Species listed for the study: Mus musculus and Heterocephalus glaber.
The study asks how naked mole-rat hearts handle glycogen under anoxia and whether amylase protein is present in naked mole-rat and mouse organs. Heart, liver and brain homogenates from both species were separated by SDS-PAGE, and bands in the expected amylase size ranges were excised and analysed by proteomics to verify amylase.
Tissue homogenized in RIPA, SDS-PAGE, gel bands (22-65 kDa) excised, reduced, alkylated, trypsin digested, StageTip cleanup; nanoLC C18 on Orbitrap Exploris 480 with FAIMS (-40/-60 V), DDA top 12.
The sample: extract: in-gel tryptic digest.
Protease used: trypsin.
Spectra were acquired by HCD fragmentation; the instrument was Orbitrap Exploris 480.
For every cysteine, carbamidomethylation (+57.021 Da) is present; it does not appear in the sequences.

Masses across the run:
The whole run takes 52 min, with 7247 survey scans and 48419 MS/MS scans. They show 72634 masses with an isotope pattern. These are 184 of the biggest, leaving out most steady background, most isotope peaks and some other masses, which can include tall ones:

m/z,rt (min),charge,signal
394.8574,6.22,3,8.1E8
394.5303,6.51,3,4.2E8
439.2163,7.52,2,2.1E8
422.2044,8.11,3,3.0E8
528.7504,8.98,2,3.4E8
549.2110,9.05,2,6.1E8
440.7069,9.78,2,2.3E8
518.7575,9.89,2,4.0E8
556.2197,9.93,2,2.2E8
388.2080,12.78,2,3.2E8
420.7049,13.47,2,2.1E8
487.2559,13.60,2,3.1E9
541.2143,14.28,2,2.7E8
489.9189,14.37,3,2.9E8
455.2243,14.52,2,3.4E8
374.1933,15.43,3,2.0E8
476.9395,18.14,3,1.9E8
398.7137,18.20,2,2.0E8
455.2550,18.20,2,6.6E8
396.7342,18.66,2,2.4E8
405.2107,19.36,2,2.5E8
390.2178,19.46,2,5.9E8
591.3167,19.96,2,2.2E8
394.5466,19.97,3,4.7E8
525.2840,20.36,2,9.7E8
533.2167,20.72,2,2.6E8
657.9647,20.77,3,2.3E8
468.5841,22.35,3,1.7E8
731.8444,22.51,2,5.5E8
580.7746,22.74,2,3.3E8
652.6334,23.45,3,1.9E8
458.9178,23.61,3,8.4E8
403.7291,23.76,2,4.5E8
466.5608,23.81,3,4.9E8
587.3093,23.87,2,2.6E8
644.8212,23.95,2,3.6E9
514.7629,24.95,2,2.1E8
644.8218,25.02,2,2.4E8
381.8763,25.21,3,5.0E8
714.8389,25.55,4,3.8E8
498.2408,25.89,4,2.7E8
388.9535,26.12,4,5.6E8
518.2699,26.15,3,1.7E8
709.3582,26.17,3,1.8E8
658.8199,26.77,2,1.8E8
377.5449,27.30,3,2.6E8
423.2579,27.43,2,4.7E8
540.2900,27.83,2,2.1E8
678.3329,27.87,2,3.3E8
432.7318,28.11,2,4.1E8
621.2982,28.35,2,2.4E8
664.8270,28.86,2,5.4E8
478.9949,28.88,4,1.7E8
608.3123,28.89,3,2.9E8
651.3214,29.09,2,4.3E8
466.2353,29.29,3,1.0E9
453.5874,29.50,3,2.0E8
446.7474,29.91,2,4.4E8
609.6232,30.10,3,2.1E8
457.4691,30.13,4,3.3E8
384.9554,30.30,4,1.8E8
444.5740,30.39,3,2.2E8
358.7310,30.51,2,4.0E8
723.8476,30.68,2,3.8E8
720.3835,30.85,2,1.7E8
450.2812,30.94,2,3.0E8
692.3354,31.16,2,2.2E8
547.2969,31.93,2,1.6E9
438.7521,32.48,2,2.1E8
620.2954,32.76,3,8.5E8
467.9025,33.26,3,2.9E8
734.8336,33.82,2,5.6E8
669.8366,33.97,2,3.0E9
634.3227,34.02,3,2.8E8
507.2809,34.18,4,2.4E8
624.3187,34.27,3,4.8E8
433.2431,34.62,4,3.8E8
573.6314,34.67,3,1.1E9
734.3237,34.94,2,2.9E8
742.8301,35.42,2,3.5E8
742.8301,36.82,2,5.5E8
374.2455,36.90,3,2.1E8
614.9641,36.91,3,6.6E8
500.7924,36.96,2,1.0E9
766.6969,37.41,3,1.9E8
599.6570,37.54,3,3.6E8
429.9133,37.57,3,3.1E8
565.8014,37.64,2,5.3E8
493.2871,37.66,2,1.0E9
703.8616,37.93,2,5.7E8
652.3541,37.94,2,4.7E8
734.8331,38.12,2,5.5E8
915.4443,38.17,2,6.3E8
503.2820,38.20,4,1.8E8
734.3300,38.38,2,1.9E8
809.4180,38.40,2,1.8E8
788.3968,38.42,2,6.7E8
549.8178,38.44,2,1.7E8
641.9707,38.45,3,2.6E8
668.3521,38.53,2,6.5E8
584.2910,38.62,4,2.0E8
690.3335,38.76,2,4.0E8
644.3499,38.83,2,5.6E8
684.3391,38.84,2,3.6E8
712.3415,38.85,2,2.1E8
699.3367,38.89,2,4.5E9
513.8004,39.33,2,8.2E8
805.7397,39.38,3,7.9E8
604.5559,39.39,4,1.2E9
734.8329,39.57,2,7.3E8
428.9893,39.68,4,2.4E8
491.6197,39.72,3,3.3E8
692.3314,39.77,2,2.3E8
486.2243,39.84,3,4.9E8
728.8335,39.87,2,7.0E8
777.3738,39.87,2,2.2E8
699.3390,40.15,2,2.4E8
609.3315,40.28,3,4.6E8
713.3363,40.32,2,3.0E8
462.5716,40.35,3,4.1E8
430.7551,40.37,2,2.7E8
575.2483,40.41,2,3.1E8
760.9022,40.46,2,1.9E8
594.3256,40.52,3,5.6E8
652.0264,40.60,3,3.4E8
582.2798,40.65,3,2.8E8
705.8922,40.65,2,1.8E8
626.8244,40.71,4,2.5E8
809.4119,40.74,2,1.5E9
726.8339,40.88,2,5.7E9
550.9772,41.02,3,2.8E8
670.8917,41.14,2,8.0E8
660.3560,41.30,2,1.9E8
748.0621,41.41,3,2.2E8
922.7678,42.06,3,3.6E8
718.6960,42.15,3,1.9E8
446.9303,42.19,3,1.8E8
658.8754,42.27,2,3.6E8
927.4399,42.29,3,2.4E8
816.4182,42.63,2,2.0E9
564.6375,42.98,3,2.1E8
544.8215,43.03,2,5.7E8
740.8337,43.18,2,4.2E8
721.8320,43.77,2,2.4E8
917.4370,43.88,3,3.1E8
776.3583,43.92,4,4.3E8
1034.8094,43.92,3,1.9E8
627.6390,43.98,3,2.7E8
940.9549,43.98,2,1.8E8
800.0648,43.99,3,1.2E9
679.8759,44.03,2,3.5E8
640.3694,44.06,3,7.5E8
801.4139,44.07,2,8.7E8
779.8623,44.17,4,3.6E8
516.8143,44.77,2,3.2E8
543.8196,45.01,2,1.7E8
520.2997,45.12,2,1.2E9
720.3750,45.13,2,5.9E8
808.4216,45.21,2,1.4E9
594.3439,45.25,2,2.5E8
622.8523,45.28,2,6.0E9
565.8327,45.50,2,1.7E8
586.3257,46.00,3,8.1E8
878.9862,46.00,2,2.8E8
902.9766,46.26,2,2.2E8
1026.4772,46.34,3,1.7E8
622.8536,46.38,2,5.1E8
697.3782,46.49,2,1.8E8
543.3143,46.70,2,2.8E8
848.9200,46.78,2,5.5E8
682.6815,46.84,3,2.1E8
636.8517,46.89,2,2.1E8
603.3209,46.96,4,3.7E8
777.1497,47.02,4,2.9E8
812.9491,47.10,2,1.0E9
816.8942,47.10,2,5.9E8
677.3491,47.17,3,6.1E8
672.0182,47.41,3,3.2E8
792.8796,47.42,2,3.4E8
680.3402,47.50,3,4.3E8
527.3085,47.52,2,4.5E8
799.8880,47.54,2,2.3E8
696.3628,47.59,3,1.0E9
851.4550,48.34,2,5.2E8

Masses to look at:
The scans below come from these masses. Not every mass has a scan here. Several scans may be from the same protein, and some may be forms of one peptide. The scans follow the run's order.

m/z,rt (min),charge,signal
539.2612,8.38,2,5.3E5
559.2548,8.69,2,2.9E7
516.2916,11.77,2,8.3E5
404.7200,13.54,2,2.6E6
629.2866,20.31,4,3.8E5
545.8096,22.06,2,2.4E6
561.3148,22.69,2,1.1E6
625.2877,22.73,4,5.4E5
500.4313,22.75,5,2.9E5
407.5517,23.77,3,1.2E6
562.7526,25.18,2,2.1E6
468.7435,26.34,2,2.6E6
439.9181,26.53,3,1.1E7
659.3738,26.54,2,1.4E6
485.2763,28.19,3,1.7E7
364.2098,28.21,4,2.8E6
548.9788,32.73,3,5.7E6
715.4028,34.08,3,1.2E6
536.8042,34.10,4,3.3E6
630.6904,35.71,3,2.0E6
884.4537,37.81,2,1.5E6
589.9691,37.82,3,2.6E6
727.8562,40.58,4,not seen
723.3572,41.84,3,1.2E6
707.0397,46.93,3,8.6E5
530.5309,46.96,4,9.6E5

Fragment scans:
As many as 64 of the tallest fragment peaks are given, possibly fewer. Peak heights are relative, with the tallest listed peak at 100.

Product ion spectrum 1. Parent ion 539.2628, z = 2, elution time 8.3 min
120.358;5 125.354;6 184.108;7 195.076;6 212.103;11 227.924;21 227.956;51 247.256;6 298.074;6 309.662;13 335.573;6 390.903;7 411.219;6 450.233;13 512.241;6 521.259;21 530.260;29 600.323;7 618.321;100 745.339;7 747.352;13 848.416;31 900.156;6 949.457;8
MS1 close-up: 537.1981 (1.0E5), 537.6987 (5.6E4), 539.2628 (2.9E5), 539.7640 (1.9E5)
Assignment: QTTEPASSTR - high
Fragment annotation:
m/z 212.103: b2-H2O
m/z 309.662: y6(2+)
m/z 450.233: y4
m/z 521.259: y5
m/z 530.260: prec-H2O(2+)
m/z 618.321: y6
m/z 747.352: y7
m/z 848.416: y8
m/z 949.457: y9

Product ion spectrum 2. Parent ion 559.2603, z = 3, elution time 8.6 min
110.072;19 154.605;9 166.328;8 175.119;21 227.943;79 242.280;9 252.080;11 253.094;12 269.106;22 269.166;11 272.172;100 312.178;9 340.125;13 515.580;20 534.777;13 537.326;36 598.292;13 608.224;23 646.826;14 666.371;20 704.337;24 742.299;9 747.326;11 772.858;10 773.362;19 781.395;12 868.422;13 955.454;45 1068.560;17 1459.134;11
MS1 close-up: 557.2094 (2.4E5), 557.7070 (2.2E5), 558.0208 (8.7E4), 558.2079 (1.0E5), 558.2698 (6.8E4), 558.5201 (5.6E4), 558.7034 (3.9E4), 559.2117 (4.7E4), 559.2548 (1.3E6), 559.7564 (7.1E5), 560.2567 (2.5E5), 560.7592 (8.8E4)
Assignment: MHDSHLSSDEPKHR - high
Fragment annotation:
m/z 110.072: H immonium
m/z 175.119: y1
m/z 253.094: int HD
m/z 269.106: b2
m/z 269.166: y4(2+)
m/z 312.178: y2
m/z 340.125: int HDS
m/z 515.580: y13(3+)
m/z 534.777: y9(2+)
m/z 537.326: y4
m/z 608.224: b5
m/z 646.826: y11(2+)
m/z 666.371: y5
m/z 704.337: y12(2+)
m/z 772.858: y13(2+)
m/z 781.395: y6
m/z 868.422: y7
m/z 955.454: y8
m/z 1068.560: y9

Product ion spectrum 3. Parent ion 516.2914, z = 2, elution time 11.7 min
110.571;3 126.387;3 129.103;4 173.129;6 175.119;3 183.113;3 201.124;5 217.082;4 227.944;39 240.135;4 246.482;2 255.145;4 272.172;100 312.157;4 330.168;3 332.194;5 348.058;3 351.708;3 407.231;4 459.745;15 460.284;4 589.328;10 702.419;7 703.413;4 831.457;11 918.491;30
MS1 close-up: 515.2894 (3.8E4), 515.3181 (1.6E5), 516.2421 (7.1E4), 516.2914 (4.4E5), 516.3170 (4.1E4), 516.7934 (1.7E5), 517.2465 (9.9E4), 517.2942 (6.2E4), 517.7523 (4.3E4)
Assignment: ISELEKGQK - high
Fragment annotation:
m/z 129.103: y1-H2O
m/z 173.129: a2
m/z 183.113: b2-H2O
m/z 201.124: b2
m/z 312.157: b3-H2O
m/z 330.168: b3
m/z 332.194: y3
m/z 351.708: y6(2+)
m/z 407.231: y7-H2O(2+)
m/z 459.745: y8(2+)
m/z 460.284: y4
m/z 589.328: y5
m/z 702.419: y6
m/z 831.457: y7
m/z 918.491: y8

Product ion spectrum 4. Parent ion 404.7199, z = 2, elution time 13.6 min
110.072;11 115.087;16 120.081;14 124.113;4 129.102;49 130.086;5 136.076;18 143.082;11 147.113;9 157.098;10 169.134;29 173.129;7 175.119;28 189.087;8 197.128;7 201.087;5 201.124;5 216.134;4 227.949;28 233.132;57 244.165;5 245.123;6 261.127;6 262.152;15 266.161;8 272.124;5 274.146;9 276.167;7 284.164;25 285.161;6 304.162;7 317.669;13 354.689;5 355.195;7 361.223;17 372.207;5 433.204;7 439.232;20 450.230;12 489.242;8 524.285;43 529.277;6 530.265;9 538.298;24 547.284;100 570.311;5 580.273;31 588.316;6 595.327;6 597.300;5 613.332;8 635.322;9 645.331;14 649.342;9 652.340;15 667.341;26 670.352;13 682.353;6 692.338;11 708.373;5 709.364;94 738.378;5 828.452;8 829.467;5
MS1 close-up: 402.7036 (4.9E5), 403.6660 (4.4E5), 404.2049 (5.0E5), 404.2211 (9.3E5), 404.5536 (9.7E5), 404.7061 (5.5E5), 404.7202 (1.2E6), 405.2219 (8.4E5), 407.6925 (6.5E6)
Assignment: VGQYVSR - high
Fragment annotation:
m/z 129.102: a2
m/z 136.076: Y immonium
m/z 157.098: b2
m/z 175.119: y1
m/z 245.123: y2-NH3
m/z 262.152: y2
m/z 285.161: b3
m/z 317.669: y5-H2O(2+)
m/z 361.223: y3
m/z 524.285: y4
m/z 529.277: b5-H2O
m/z 530.265: b5-NH3
m/z 547.284: b5
m/z 635.322: y5-NH3
m/z 652.340: y5
m/z 692.338: y6-NH3
m/z 709.364: y6

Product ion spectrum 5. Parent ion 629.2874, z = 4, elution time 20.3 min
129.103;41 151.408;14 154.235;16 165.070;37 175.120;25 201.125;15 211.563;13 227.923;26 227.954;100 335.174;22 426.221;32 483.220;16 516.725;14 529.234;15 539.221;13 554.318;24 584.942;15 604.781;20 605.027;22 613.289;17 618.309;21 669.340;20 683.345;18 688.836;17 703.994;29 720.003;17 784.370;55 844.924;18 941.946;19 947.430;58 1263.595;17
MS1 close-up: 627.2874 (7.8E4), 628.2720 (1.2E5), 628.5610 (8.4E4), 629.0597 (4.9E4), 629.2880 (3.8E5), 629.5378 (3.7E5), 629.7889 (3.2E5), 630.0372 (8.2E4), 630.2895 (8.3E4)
Assignment: M(ox)QEDIEM(ox)TKTQSIYDDKNHR - fairly high
Fragment annotation:
m/z 175.120: y1
m/z 335.174: y5(2+)
m/z 426.221: y3
m/z 554.318: y4
m/z 584.942: y14(3+)
m/z 613.289: prec-CH4SO(4+)
m/z 669.340: y5
m/z 688.836: y11(2+)
m/z 703.994: y17(3+)
m/z 784.370: y6
m/z 947.430: y7

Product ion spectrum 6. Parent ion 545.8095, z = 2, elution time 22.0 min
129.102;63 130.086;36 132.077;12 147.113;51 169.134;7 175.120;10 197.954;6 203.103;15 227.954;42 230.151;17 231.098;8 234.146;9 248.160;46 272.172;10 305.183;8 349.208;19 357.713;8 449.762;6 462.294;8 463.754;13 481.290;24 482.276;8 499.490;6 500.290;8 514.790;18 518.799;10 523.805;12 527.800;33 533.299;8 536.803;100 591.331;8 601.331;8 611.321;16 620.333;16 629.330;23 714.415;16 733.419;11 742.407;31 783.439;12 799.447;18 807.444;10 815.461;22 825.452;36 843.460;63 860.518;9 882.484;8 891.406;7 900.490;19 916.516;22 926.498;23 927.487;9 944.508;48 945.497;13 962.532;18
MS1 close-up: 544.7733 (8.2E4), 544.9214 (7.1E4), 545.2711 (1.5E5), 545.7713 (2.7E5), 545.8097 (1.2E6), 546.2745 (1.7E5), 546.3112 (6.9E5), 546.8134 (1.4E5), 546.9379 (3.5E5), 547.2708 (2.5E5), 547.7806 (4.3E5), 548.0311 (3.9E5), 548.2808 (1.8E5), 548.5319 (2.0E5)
Assignment: ETIRELTTK - high
Fragment annotation:
m/z 129.102: y1-H2O
m/z 130.086: y1-NH3
m/z 147.113: y1
m/z 203.103: a2
m/z 230.151: y2-H2O
m/z 231.098: b2
m/z 248.160: y2
m/z 349.208: y3
m/z 462.294: y4
m/z 463.754: b8-H2O(2+)
m/z 481.290: y8(2+)
m/z 482.276: b4-H2O
m/z 500.290: b4
m/z 536.803: prec-H2O(2+)
m/z 591.331: y5
m/z 601.331: a5
m/z 611.321: b5-H2O
m/z 629.330: b5
m/z 714.415: a6
m/z 742.407: b6
m/z 815.461: a7
m/z 825.452: b7-H2O
m/z 843.460: b7
m/z 860.518: y7
m/z 916.516: a8
m/z 926.498: b8-H2O
m/z 927.487: b8-NH3
m/z 944.508: b8

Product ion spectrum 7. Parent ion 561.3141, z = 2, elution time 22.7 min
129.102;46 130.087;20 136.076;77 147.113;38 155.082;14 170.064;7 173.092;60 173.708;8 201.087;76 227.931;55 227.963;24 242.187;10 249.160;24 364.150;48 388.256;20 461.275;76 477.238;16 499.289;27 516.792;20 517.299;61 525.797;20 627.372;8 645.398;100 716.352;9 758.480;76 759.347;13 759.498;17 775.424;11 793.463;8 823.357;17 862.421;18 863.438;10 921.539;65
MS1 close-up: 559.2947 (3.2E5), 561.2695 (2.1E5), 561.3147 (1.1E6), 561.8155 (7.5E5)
Assignment: AEYLKEQIK - medium; alternatively AEYLKEQLK - very low
I/L variants: identical fragment masses.
Fragment annotation under the best match:
m/z 129.102: y1-H2O
m/z 130.087: y1-NH3
m/z 136.076: Y immonium
m/z 147.113: y1
m/z 173.092: a2
m/z 201.087: b2
m/z 242.187: y2-H2O
m/z 364.150: b3
m/z 388.256: y3
m/z 461.275: y7(2+)
m/z 477.238: b4
m/z 499.289: y4-H2O
m/z 516.792: y8-H2O(2+)
m/z 517.299: y4
m/z 525.797: y8(2+)
m/z 645.398: y5
m/z 758.480: y6
m/z 862.421: b7
m/z 921.539: y7

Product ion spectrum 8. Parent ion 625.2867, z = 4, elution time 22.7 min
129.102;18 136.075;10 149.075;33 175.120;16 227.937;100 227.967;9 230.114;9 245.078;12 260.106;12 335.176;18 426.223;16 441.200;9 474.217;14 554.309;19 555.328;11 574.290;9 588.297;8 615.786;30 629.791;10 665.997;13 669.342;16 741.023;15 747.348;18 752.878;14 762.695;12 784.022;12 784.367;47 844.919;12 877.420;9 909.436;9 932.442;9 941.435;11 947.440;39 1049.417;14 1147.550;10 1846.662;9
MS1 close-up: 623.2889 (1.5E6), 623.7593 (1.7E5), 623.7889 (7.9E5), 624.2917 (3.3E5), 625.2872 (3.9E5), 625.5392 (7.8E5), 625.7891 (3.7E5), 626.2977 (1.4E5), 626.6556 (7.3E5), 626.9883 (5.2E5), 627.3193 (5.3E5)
Against scan 5, this peptide measures about 16.00 Da lighter. The peaks in common include that scan's y1, y3, y4, y5, y5(2+), y6 and y7.
Assignment: MQEDIEM(ox)TKTQSIYDDKNHR - fairly high
Fragment annotation:
m/z 136.075: Y immonium
m/z 175.120: y1
m/z 230.114: int TQ
m/z 245.078: int ED
m/z 260.106: b2
m/z 335.176: y5(2+)
m/z 426.223: y3
m/z 474.217: y7(2+)
m/z 554.309: y4
m/z 574.290: y9(2+)
m/z 629.791: y10-NH3(2+)
m/z 669.342: y5
m/z 752.878: y12(2+)
m/z 784.367: y6
m/z 909.436: y15-CH4SO(2+)
m/z 932.442: y15-H2O(2+)
m/z 941.435: y15(2+)
m/z 947.440: y7
m/z 1147.550: y9

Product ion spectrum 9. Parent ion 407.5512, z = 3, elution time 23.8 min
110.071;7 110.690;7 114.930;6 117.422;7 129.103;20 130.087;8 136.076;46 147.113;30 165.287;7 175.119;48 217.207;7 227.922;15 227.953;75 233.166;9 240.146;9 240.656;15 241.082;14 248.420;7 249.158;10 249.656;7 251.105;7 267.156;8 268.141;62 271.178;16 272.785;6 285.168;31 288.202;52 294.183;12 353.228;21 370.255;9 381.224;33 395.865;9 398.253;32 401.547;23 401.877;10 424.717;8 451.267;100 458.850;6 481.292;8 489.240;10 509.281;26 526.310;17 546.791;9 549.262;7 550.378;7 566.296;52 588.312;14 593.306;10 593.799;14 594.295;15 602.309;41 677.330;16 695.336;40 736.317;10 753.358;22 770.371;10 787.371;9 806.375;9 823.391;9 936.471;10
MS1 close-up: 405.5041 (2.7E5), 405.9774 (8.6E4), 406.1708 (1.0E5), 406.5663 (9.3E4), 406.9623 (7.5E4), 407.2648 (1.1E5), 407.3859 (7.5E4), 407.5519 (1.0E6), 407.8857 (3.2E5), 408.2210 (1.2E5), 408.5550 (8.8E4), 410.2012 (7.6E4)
Assignment: QRIQEDYLR - high
Fragment annotation:
m/z 136.076: Y immonium
m/z 175.119: y1
m/z 267.156: b2-H2O
m/z 268.141: b2-NH3
m/z 271.178: y2-NH3
m/z 285.168: b2
m/z 288.202: y2
m/z 370.255: a3
m/z 381.224: b3-NH3
m/z 398.253: b3
m/z 401.547: prec-H2O(3+)
m/z 401.877: prec-NH3(3+)
m/z 451.267: y3
m/z 509.281: b4-NH3
m/z 526.310: b4
m/z 546.791: y8(2+)
m/z 549.262: y4-NH3
m/z 566.296: y4
m/z 677.330: y5-H2O
m/z 695.336: y5
m/z 753.358: b6-NH3
m/z 770.371: b6
m/z 806.375: y6-NH3
m/z 823.391: y6
m/z 936.471: y7

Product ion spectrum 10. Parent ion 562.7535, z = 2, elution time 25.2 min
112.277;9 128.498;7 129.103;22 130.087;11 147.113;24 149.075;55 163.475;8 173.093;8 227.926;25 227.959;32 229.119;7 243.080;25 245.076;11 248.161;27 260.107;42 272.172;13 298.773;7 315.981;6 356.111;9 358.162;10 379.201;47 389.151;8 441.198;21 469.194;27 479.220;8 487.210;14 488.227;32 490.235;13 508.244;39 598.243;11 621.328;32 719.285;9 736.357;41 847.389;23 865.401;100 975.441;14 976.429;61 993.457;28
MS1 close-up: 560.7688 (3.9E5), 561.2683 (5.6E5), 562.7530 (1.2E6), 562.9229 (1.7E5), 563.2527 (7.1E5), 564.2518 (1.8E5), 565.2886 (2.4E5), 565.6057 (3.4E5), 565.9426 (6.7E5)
Assignment: MQEDIEMTK - high
Fragment annotation:
m/z 129.103: y1-H2O
m/z 130.087: y1-NH3
m/z 147.113: y1
m/z 229.119: int DI
m/z 243.080: b2-NH3
m/z 245.076: int ED
m/z 248.161: y2
m/z 260.107: b2
m/z 358.162: int EDI
m/z 379.201: y3
m/z 389.151: b3
m/z 488.227: y8-H2O(2+)
m/z 490.235: y4-H2O
m/z 508.244: y4
m/z 621.328: y5
m/z 736.357: y6
m/z 847.389: y7-H2O
m/z 865.401: y7
m/z 975.441: y8-H2O
m/z 976.429: y8-NH3
m/z 993.457: y8

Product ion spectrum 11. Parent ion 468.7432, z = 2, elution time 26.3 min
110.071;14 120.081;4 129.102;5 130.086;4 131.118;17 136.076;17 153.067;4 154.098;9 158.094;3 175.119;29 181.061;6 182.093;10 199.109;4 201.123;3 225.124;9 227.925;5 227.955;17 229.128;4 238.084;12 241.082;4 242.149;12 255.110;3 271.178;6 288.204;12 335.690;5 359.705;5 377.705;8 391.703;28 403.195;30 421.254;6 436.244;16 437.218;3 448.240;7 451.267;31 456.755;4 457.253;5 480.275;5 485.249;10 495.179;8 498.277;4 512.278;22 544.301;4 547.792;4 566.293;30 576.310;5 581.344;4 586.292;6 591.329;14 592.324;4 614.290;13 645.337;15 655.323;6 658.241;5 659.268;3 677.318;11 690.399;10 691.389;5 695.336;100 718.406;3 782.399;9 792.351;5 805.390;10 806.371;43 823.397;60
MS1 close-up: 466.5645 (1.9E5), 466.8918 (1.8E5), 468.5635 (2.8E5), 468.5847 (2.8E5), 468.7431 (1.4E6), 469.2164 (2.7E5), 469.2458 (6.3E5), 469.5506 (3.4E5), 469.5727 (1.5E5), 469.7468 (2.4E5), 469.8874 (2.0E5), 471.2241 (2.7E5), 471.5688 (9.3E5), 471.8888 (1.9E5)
Against scan 9, the neutral mass is about 284.16 Da lighter. The peaks in common include scan 9's y1, y2, y3, y4, y5 and y6. Shifted by that mass: scan 9's b4 to 242.149 (b2 here).
Assignment: IQEDYLR - high
Fragment annotation:
m/z 136.076: Y immonium
m/z 158.094: y1-NH3
m/z 175.119: y1
m/z 225.124: b2-NH3
m/z 242.149: b2
m/z 271.178: y2-NH3
m/z 288.204: y2
m/z 403.195: y6-H2O(2+)
m/z 451.267: y3
m/z 566.293: y4
m/z 695.336: y5
m/z 805.390: y6-H2O
m/z 806.371: y6-NH3
m/z 823.397: y6

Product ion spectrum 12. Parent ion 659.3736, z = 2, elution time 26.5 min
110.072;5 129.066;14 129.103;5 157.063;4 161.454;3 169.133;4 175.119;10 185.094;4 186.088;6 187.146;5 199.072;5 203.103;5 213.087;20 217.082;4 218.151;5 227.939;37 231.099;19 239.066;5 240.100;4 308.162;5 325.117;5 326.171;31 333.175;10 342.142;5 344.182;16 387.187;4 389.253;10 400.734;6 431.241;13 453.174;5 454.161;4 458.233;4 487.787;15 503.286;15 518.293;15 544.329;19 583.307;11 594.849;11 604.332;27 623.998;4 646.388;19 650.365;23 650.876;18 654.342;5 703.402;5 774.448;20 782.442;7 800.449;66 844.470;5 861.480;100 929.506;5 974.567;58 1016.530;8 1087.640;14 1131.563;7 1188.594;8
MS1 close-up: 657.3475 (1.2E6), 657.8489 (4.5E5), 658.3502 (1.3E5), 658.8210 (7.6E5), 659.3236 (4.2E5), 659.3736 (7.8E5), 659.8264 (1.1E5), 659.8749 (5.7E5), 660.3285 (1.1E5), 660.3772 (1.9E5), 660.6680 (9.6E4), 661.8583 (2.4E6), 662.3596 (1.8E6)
Assignment: ETILSQKETIR - high
Fragment annotation:
m/z 175.119: y1
m/z 203.103: a2
m/z 213.087: b2-H2O
m/z 231.099: b2
m/z 326.171: b3-H2O
m/z 344.182: b3
m/z 389.253: y3
m/z 400.734: b7(2+)
m/z 431.241: y7(2+)
m/z 487.787: y8(2+)
m/z 518.293: y4
m/z 544.329: y9(2+)
m/z 594.849: y10(2+)
m/z 646.388: y5
m/z 650.365: prec-H2O(2+)
m/z 654.342: b6-H2O
m/z 774.448: y6
m/z 782.442: b7-H2O
m/z 800.449: b7
m/z 861.480: y7
m/z 929.506: b8
m/z 974.567: y8
m/z 1087.640: y9

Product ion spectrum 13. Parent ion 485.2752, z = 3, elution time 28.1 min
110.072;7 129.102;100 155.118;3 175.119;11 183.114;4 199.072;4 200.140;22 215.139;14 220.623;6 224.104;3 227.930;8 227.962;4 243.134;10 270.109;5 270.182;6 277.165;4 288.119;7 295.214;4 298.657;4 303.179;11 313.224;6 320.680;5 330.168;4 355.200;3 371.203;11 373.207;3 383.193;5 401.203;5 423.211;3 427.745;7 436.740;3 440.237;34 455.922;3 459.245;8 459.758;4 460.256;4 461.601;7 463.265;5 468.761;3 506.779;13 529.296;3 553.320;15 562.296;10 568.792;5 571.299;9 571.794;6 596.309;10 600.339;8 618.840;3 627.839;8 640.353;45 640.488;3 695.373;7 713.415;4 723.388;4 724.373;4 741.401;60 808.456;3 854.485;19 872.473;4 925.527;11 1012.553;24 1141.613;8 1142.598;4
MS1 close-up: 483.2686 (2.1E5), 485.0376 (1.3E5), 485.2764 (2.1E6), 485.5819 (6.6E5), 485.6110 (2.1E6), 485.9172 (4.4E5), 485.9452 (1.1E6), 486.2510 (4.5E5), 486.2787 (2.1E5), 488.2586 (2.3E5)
Assignment: AKIESALTSLHQR - high
Fragment annotation:
m/z 110.072: H immonium
m/z 175.119: y1
m/z 183.114: b2-NH3
m/z 200.140: b2
m/z 215.139: int LT
m/z 220.623: y3(2+)
m/z 243.134: int IE
m/z 270.109: int ESA-H2O
m/z 277.165: y4(2+)
m/z 288.119: int ESA
m/z 295.214: b3-H2O
m/z 303.179: y2
m/z 313.224: b3
m/z 320.680: y5(2+)
m/z 330.168: int IES
m/z 371.203: y6(2+)
m/z 373.207: int SALT
m/z 401.203: int IESA
m/z 423.211: y3-NH3
m/z 427.745: y7(2+)
m/z 440.237: y3
m/z 463.265: y8(2+)
m/z 506.779: y9(2+)
m/z 529.296: b5
m/z 553.320: y4
m/z 562.296: y10-H2O(2+)
m/z 571.299: y10(2+)
m/z 600.339: b6
m/z 618.840: y11-H2O(2+)
m/z 627.839: y11(2+)
m/z 640.353: y5
m/z 713.415: b7
m/z 723.388: y6-H2O
m/z 724.373: y6-NH3
m/z 741.401: y6
m/z 854.485: y7
m/z 925.527: y8
m/z 1012.553: y9

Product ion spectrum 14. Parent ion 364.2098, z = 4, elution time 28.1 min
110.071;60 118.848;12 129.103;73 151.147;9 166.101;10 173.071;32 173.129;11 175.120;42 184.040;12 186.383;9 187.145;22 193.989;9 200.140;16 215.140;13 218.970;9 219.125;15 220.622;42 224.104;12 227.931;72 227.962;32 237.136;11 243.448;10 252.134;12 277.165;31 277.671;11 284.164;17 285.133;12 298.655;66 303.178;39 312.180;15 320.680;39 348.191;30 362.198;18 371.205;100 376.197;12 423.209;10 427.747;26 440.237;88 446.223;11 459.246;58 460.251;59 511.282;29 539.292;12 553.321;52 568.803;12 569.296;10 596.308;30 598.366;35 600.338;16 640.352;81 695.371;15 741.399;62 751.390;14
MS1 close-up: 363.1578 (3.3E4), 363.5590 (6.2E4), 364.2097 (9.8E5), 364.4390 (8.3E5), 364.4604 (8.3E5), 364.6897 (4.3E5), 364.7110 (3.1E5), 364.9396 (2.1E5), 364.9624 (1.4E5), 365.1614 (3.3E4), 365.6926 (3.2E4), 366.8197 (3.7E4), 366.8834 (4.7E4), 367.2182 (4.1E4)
Same neutral mass as scan 13, at another charge and at about the same time. Recurring here: scan 13's y3(2+), y4, y4(2+), y5, y5(2+), y6, y6(2+) and y7(2+).
Assignment: AKIESALTSLHQR - high
Fragment annotation:
m/z 110.071: H immonium
m/z 175.120: y1
m/z 187.145: int LT-CO
m/z 200.140: b2
m/z 215.140: int LT
m/z 220.622: y3(2+)
m/z 277.165: y4(2+)
m/z 303.178: y2
m/z 320.680: y5(2+)
m/z 362.198: y6-H2O(2+)
m/z 371.205: y6(2+)
m/z 423.209: y3-NH3
m/z 427.747: y7(2+)
m/z 440.237: y3
m/z 553.321: y4
m/z 600.338: b6
m/z 640.352: y5
m/z 741.399: y6

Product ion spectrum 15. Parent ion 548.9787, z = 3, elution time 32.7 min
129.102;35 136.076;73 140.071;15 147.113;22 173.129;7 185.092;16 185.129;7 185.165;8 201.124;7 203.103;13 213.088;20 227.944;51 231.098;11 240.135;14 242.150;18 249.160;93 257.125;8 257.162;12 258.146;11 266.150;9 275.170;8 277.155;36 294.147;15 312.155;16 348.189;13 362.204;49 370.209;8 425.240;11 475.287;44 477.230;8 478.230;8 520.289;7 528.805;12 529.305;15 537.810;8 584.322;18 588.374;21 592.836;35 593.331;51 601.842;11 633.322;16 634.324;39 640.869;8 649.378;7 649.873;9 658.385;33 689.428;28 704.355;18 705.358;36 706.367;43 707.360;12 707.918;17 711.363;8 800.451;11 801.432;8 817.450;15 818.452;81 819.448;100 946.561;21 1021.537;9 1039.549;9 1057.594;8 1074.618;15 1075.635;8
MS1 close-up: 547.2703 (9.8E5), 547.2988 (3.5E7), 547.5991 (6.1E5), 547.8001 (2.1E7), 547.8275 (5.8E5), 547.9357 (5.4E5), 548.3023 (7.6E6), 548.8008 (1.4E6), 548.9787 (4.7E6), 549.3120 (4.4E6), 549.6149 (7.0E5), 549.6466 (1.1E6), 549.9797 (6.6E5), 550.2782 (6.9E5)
Assignment: ETVLQQKETILSQK - high
Fragment annotation:
m/z 129.102: y1-H2O
m/z 147.113: y1
m/z 173.129: int TV-CO
m/z 201.124: int TV
m/z 203.103: a2
m/z 213.088: b2-H2O
m/z 231.098: b2
m/z 242.150: int LQ
m/z 257.125: int QQ
m/z 257.162: y2-H2O
m/z 258.146: y2-NH3
m/z 275.170: y2
m/z 312.155: b3-H2O
m/z 362.204: y3
m/z 370.209: int LQQ
m/z 425.240: b4-H2O
m/z 475.287: y4
m/z 528.805: y9-H2O(2+)
m/z 529.305: y9-NH3(2+)
m/z 537.810: y9(2+)
m/z 588.374: y5
m/z 592.836: y10-H2O(2+)
m/z 593.331: y10-NH3(2+)
m/z 601.842: y10(2+)
m/z 649.378: y11-H2O(2+)
m/z 649.873: y11-NH3(2+)
m/z 658.385: y11(2+)
m/z 689.428: y6
m/z 707.918: y12(2+)
m/z 800.451: y7-H2O
m/z 801.432: y7-NH3
m/z 818.452: y7
m/z 946.561: y8
m/z 1039.549: b9-H2O
m/z 1057.594: y9-NH3
m/z 1074.618: y9

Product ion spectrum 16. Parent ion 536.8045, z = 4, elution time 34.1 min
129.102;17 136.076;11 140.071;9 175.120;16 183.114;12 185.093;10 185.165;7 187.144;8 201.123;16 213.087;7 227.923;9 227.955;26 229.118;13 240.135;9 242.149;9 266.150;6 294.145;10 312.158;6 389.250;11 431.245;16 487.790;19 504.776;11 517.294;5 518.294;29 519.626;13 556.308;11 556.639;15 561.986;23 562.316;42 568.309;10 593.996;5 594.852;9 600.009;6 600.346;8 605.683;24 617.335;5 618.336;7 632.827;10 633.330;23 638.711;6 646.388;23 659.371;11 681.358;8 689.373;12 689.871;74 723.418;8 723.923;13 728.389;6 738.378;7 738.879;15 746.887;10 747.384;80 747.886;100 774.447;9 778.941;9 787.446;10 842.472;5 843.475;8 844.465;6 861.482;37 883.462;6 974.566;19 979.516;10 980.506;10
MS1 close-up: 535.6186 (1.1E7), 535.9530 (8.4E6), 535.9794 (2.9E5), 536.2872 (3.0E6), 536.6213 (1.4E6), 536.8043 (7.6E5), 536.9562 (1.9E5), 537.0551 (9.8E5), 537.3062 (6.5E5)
Compared with scan 15, this peptide measures about 499.27 Da heavier. Shifted by that mass, divided by the ion's charge: scan 15's y1 to 646.388 (y5 here), y2 to 774.447 (y6 here), y3 to 861.482 (y7 here), y4 to 974.566 (y8 here), y9(2+) to 787.446 (y13(2+) here).
Assignment: ETVLQQKETILSQKETIR - high
Fragment annotation:
m/z 175.120: y1
m/z 213.087: b2-H2O
m/z 312.158: b3-H2O
m/z 389.250: y3
m/z 431.245: y7(2+)
m/z 487.790: y8(2+)
m/z 518.294: y4
m/z 594.852: y10(2+)
m/z 605.683: y15(3+)
m/z 638.711: y16(3+)
m/z 646.388: y5
m/z 659.371: y11(2+)
m/z 681.358: b6-H2O
m/z 723.418: y12(2+)
m/z 723.923: y12(2+)+i
m/z 774.447: y6
m/z 778.941: y13-NH3(2+)
m/z 787.446: y13(2+)
m/z 842.472: y14-H2O(2+)
m/z 843.475: y7-H2O
m/z 844.465: y7-NH3
m/z 861.482: y7
m/z 974.566: y8

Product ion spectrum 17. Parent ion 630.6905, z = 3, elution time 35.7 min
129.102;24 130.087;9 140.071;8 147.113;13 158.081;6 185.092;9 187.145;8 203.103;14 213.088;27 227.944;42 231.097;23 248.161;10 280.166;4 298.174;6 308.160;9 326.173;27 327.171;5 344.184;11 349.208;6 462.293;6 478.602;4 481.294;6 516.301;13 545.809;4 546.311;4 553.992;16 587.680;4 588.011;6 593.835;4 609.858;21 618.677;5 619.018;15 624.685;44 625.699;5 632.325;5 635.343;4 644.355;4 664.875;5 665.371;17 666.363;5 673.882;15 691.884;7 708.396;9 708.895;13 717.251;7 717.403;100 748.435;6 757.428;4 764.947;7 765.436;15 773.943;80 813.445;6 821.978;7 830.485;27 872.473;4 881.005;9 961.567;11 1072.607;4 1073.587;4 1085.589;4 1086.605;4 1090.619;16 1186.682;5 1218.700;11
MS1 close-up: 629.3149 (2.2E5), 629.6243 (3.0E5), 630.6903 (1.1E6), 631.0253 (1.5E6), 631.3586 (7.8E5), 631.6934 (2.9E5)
Relative to scan 12, this peptide measures about 572.32 Da heavier. Shared peaks include that scan's b2 and b3. Shifted by that mass, divided by the ion's charge: scan 12's y3 to 961.567 (y8 here), y4 to 1090.619 (y9 here), y5 to 1218.700 (y10 here), y7(2+) to 717.403 (y12(2+) here), y8(2+) to 773.943 (y13(2+) here).
Assignment: ETILSQKETIRELTTK - high
Fragment annotation:
m/z 129.102: y1-H2O
m/z 130.087: y1-NH3
m/z 147.113: y1
m/z 203.103: a2
m/z 213.088: b2-H2O
m/z 231.097: b2
m/z 248.161: y2
m/z 326.173: b3-H2O
m/z 344.184: b3
m/z 349.208: y3
m/z 462.293: y4
m/z 481.294: y8(2+)
m/z 516.301: y13(3+)
m/z 545.809: y9(2+)
m/z 546.311: y9(2+)+i
m/z 553.992: y14(3+)
m/z 609.858: y10(2+)
m/z 624.685: prec-H2O(3+)
m/z 664.875: y11-H2O(2+)
m/z 665.371: y11-NH3(2+)
m/z 673.882: y11(2+)
m/z 708.396: y12-H2O(2+)
m/z 708.895: y12-NH3(2+)
m/z 717.403: y12(2+)
m/z 764.947: y13-H2O(2+)
m/z 765.436: y13-NH3(2+)
m/z 773.943: y13(2+)
m/z 813.445: b14-NH3(2+)
m/z 821.978: y14-NH3(2+)
m/z 830.485: y14(2+)
m/z 872.473: b15(2+)
m/z 881.005: y15(2+)
m/z 961.567: y8
m/z 1072.607: y9-H2O
m/z 1073.587: y9-NH3
m/z 1090.619: y9
m/z 1218.700: y10

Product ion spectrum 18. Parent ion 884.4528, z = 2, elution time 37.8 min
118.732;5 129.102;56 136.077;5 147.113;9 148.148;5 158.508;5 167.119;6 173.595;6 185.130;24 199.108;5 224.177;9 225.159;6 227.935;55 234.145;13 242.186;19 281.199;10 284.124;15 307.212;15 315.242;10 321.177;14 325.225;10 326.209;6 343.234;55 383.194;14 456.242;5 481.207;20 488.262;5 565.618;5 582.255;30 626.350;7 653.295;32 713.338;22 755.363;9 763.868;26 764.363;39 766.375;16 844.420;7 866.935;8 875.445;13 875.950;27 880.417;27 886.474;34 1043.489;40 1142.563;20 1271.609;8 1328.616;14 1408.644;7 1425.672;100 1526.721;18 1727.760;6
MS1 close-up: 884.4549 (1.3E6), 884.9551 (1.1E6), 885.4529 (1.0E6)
Assignment: KLTPGEVYNLATCSSK - high
Fragment annotation:
m/z 129.102: y1-H2O
m/z 136.077: Y immonium
m/z 147.113: y1
m/z 185.130: int LA
m/z 199.108: int TP
m/z 224.177: b2-H2O
m/z 225.159: b2-NH3
m/z 234.145: y2
m/z 242.186: b2
m/z 284.124: int PGE
m/z 315.242: a3
m/z 321.177: y3
m/z 325.225: b3-H2O
m/z 326.209: b3-NH3
m/z 343.234: b3
m/z 383.194: int PGEV
m/z 481.207: y4
m/z 582.255: y5
m/z 626.350: b6
m/z 653.295: y6
m/z 713.338: y13(2+)
m/z 763.868: y14(2+)
m/z 764.363: y14(2+)+i
m/z 766.375: y7
m/z 875.445: prec-H2O(2+)
m/z 875.950: prec-NH3(2+)
m/z 880.417: y8
m/z 1043.489: y9
m/z 1142.563: y10
m/z 1271.609: y11
m/z 1328.616: y12
m/z 1408.644: y13-NH3
m/z 1425.672: y13
m/z 1526.721: y14

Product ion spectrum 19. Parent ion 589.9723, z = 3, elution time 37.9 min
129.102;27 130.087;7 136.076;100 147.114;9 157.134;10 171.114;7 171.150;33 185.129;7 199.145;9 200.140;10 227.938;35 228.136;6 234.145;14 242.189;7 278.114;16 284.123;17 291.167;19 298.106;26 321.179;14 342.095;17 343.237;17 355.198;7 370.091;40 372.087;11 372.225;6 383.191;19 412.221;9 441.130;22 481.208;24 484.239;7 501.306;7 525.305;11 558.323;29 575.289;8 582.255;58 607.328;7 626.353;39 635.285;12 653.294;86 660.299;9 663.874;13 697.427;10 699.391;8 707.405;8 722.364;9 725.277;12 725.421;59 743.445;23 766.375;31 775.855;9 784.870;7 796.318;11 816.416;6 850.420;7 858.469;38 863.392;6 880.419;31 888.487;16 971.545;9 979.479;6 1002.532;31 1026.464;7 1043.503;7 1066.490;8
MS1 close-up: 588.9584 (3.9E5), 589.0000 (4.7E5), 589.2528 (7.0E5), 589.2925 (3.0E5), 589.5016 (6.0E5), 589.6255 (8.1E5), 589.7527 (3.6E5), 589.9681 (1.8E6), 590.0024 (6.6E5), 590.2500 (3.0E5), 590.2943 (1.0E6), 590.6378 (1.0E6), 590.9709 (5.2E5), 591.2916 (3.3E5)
Same neutral mass as scan 18, in a different charge state and at about the same time. The peaks in common include scan 18's y2, y3, y4, y5, y6, y7, y8 and y9.
Assignment: KLTPGEVYNLATCSSK - high
Fragment annotation:
m/z 129.102: y1-H2O
m/z 130.087: y1-NH3
m/z 136.076: Y immonium
m/z 147.114: y1
m/z 157.134: int LA-CO
m/z 185.129: int LA
m/z 200.140: int NL-CO
m/z 228.136: int NL
m/z 234.145: y2
m/z 242.189: b2
m/z 278.114: int YN
m/z 284.123: int PGE
m/z 321.179: y3
m/z 343.237: b3
m/z 383.191: int PGEV
m/z 481.208: y4
m/z 582.255: y5
m/z 626.353: b6
m/z 635.285: y6-H2O
m/z 653.294: y6
m/z 660.299: int PGEVYN
m/z 697.427: a7
m/z 707.405: b7-H2O
m/z 725.421: b7
m/z 766.375: y7
m/z 863.392: y8-NH3
m/z 880.419: y8
m/z 888.487: b8
m/z 1002.532: b9
m/z 1026.464: y9-NH3
m/z 1043.503: y9

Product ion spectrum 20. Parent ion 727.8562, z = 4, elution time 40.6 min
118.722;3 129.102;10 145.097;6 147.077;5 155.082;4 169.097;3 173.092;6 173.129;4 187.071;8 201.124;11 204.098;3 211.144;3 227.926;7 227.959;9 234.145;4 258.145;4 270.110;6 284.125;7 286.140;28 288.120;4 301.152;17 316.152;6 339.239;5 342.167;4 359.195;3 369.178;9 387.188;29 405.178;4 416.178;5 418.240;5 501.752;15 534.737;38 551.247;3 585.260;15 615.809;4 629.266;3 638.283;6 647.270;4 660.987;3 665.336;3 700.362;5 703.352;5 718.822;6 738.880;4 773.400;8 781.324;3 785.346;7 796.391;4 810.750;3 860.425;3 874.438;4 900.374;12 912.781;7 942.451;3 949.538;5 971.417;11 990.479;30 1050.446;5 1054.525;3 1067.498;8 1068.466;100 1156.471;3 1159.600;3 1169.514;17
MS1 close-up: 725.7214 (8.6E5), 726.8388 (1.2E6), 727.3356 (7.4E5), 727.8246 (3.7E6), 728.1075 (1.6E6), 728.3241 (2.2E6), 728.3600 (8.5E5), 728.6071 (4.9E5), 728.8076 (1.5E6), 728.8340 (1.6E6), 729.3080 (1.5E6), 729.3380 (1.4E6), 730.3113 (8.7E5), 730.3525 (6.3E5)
Assignment: ATDSSEPLKPYQDFVIDSREPDATAR - fairly high
Fragment annotation:
m/z 145.097: a2
m/z 155.082: b2-H2O
m/z 173.092: b2
m/z 270.110: b3-H2O
m/z 284.125: int PDA
m/z 288.120: b3
m/z 316.152: int IDS
m/z 339.239: int PLK
m/z 418.240: y4
m/z 501.752: y9(2+)
m/z 615.809: y11(2+)
m/z 665.336: y12(2+)
m/z 703.352: y18(3+)
m/z 738.880: y13(2+)
m/z 773.400: y20(3+)
m/z 796.391: y14(2+)
m/z 860.425: y15(2+)
m/z 874.438: y23(3+)
m/z 912.781: y24(3+)
m/z 990.479: y17(2+)
m/z 1054.525: y18(2+)
m/z 1159.600: y20(2+)
Likely also present: M(ox)FGSNLDLM(ox)DPGQ, 2+, precursor 728.80. Ions: y1 147.077, y2 204.098, y3 301.152, y4 416.178, b7 781.324, b10 1156.471

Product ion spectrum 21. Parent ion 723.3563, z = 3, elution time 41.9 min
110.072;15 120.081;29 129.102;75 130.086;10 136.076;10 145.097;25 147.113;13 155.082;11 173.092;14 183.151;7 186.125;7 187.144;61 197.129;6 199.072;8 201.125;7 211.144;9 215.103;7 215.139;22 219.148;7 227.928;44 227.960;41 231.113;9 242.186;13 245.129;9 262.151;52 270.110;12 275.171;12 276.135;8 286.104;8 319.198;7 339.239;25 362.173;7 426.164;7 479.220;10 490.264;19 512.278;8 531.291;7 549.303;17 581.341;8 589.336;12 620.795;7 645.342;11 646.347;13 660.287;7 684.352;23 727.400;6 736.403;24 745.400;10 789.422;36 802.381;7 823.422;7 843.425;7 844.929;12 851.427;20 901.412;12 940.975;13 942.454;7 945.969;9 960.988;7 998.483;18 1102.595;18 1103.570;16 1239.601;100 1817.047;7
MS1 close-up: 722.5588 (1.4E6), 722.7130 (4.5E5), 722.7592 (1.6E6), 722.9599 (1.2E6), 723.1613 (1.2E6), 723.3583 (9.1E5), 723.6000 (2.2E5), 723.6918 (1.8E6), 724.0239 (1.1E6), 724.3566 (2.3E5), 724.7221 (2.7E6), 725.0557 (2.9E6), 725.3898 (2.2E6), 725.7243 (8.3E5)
Compared with scan 20, this peptide measures about 740.35 Da lighter. Recurring here: scan 20's b2. Shifted by that mass, divided by the ion's charge: scan 20's y18(2+) to 684.352 (y11(2+) here), y20(2+) to 789.422 (y13(2+) here).
Assignment: ATDSSEPLKPYQDFVIDSR - high
Fragment annotation:
m/z 120.081: F immonium
m/z 136.076: Y immonium
m/z 145.097: a2
m/z 155.082: b2-H2O
m/z 173.092: b2
m/z 183.151: int PL-CO
m/z 211.144: int PL
m/z 242.186: int LK
m/z 262.151: y2
m/z 270.110: b3-H2O
m/z 339.239: int PLK
m/z 362.173: int DFV
m/z 490.264: y4
m/z 589.336: y5
m/z 684.352: y11(2+)
m/z 736.403: y6
m/z 789.422: y13(2+)
m/z 851.427: y7
m/z 940.975: y16(2+)
m/z 998.483: y17(2+)
m/z 1239.601: y10

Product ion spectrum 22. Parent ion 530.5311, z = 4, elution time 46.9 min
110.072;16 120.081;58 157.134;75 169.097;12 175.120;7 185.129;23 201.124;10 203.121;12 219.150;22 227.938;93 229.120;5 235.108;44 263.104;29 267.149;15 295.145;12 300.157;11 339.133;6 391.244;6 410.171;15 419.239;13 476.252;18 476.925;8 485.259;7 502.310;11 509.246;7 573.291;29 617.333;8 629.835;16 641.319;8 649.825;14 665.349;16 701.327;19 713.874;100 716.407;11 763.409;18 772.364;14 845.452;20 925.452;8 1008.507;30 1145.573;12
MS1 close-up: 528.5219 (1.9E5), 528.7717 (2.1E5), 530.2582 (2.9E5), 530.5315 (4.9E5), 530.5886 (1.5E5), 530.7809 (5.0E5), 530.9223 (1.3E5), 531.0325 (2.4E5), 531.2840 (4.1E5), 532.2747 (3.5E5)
Assignment: ALDFFVPALHYEVDAQRK - high
Fragment annotation:
m/z 110.072: H immonium
m/z 120.081: F immonium
m/z 157.134: a2
m/z 169.097: int PA
m/z 185.129: b2
m/z 201.124: int LD-CO
m/z 229.120: int LD
m/z 235.108: int DF-CO
m/z 263.104: int DF
m/z 267.149: int FF-CO
m/z 295.145: int FF
m/z 300.157: b3
m/z 410.171: int DFF
m/z 419.239: int PALH
m/z 476.252: y12(3+)
m/z 502.310: y4
m/z 573.291: y9(2+)
m/z 617.333: y5
m/z 629.835: y10(2+)
m/z 665.349: y11(2+)
m/z 713.874: y12(2+)
m/z 716.407: y6
m/z 763.409: y13(2+)
m/z 845.452: y7
m/z 1008.507: y8
m/z 1145.573: y9

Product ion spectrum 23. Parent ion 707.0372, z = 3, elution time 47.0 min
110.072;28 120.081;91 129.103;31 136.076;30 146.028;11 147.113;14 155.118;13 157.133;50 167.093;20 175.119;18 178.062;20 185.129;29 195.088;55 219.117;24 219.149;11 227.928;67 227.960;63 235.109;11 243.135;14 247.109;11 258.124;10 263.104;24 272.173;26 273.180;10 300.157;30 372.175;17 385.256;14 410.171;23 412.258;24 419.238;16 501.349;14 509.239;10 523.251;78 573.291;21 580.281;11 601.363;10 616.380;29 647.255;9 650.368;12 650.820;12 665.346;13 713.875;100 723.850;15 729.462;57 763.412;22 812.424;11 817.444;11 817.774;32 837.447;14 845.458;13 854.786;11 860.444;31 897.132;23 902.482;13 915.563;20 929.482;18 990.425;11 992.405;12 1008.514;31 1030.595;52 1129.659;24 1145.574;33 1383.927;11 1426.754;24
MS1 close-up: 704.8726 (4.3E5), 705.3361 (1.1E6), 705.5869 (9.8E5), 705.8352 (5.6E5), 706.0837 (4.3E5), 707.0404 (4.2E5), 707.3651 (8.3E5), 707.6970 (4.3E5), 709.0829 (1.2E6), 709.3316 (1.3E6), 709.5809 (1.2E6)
Same neutral mass as scan 22, in a different charge state and at about the same time. Shared peaks include scan 22's b3, y7, y8, y9, y9(2+), y11(2+), y12(2+) and y13(2+).
Assignment: ALDFFVPALHYEVDAQRK - high
Fragment annotation:
m/z 110.072: H immonium
m/z 120.081: F immonium
m/z 129.103: y1-H2O
m/z 136.076: Y immonium
m/z 147.113: y1
m/z 157.133: a2
m/z 185.129: b2
m/z 300.157: b3
m/z 410.171: int DFF
m/z 509.239: int DFFV
m/z 573.291: y9(2+)
m/z 665.346: y11(2+)
m/z 713.875: y12(2+)
m/z 763.412: y13(2+)
m/z 845.458: y7
m/z 1008.514: y8
m/z 1145.574: y9
m/z 1426.754: y12

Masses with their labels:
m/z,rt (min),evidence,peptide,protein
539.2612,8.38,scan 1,QTTEPASSTR,Syt6
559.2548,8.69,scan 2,MHDSHLSSDEPKHR,Slc1a2
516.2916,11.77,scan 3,ISELEKGQK,Nptx1
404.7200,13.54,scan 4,VGQYVSR,Ulk3
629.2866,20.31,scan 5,M(ox)QEDIEM(ox)TKTQSIYDDKNHR,Slc1a2
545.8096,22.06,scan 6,ETIRELTTK,Nptx1
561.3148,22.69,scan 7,AEYLKEQIK (I or L uncertain),Ulk3
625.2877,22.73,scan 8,MQEDIEM(ox)TKTQSIYDDKNHR,Slc1a2
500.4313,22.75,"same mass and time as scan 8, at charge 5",MQEDIEM(ox)TKTQSIYDDKNHR,Slc1a2
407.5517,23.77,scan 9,QRIQEDYLR,Trnt1
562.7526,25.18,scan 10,MQEDIEMTK,Slc1a2
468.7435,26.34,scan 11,IQEDYLR,Trnt1 (or a close relative)
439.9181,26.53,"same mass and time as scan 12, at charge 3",ETILSQKETIR,Nptx1
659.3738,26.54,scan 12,ETILSQKETIR,Nptx1
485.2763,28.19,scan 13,AKIESALTSLHQR,Nptx1
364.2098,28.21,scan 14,AKIESALTSLHQR,Nptx1
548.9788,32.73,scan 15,ETVLQQKETILSQK,Nptx1
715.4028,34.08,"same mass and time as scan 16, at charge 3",ETVLQQKETILSQKETIR,Nptx1
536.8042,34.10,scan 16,ETVLQQKETILSQKETIR,Nptx1
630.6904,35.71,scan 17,ETILSQKETIRELTTK,Nptx1
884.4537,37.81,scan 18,KLTPGEVYNLATCSSK,Nptx1
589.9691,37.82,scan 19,KLTPGEVYNLATCSSK,Nptx1
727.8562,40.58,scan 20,ATDSSEPLKPYQDFVIDSREPDATAR,Trnt1
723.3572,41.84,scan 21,ATDSSEPLKPYQDFVIDSR,Trnt1
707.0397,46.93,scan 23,ALDFFVPALHYEVDAQRK,Ulk3
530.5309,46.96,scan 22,ALDFFVPALHYEVDAQRK,Ulk3

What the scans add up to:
- Scans 2, 5, 8 and 10: 3 peptides of Excitatory amino acid transporter 2 (Slc1a2, P43006, Mus musculus). These scans cover residues 18-31 and 509-528 of its 572 residues.
- Scans 3, 6, 12, 13, 14, 15, 16, 17, 18 and 19: 8 peptides of Neuronal pentraxin-1 (Nptx1, Q62443, Mus musculus). These scans cover residues 63-85, 199-220 and 385-400 of its 432 residues.
- Scans 4, 7, 22 and 23: 3 peptides of Serine/threonine-protein kinase ULK3 (Ulk3, Q3U3Q1, Mus musculus). These scans cover residues 310-327, 334-340 and 437-445 of its 472 residues.
- Scans 9, 11, 20 and 21: 4 peptides of CCA tRNA nucleotidyltransferase 1, mitochondrial (Trnt1, Q8K1J6, Mus musculus). These scans cover residues 189-197 and 336-361 of its 434 residues. 1 of the peptides could also come from a close relative.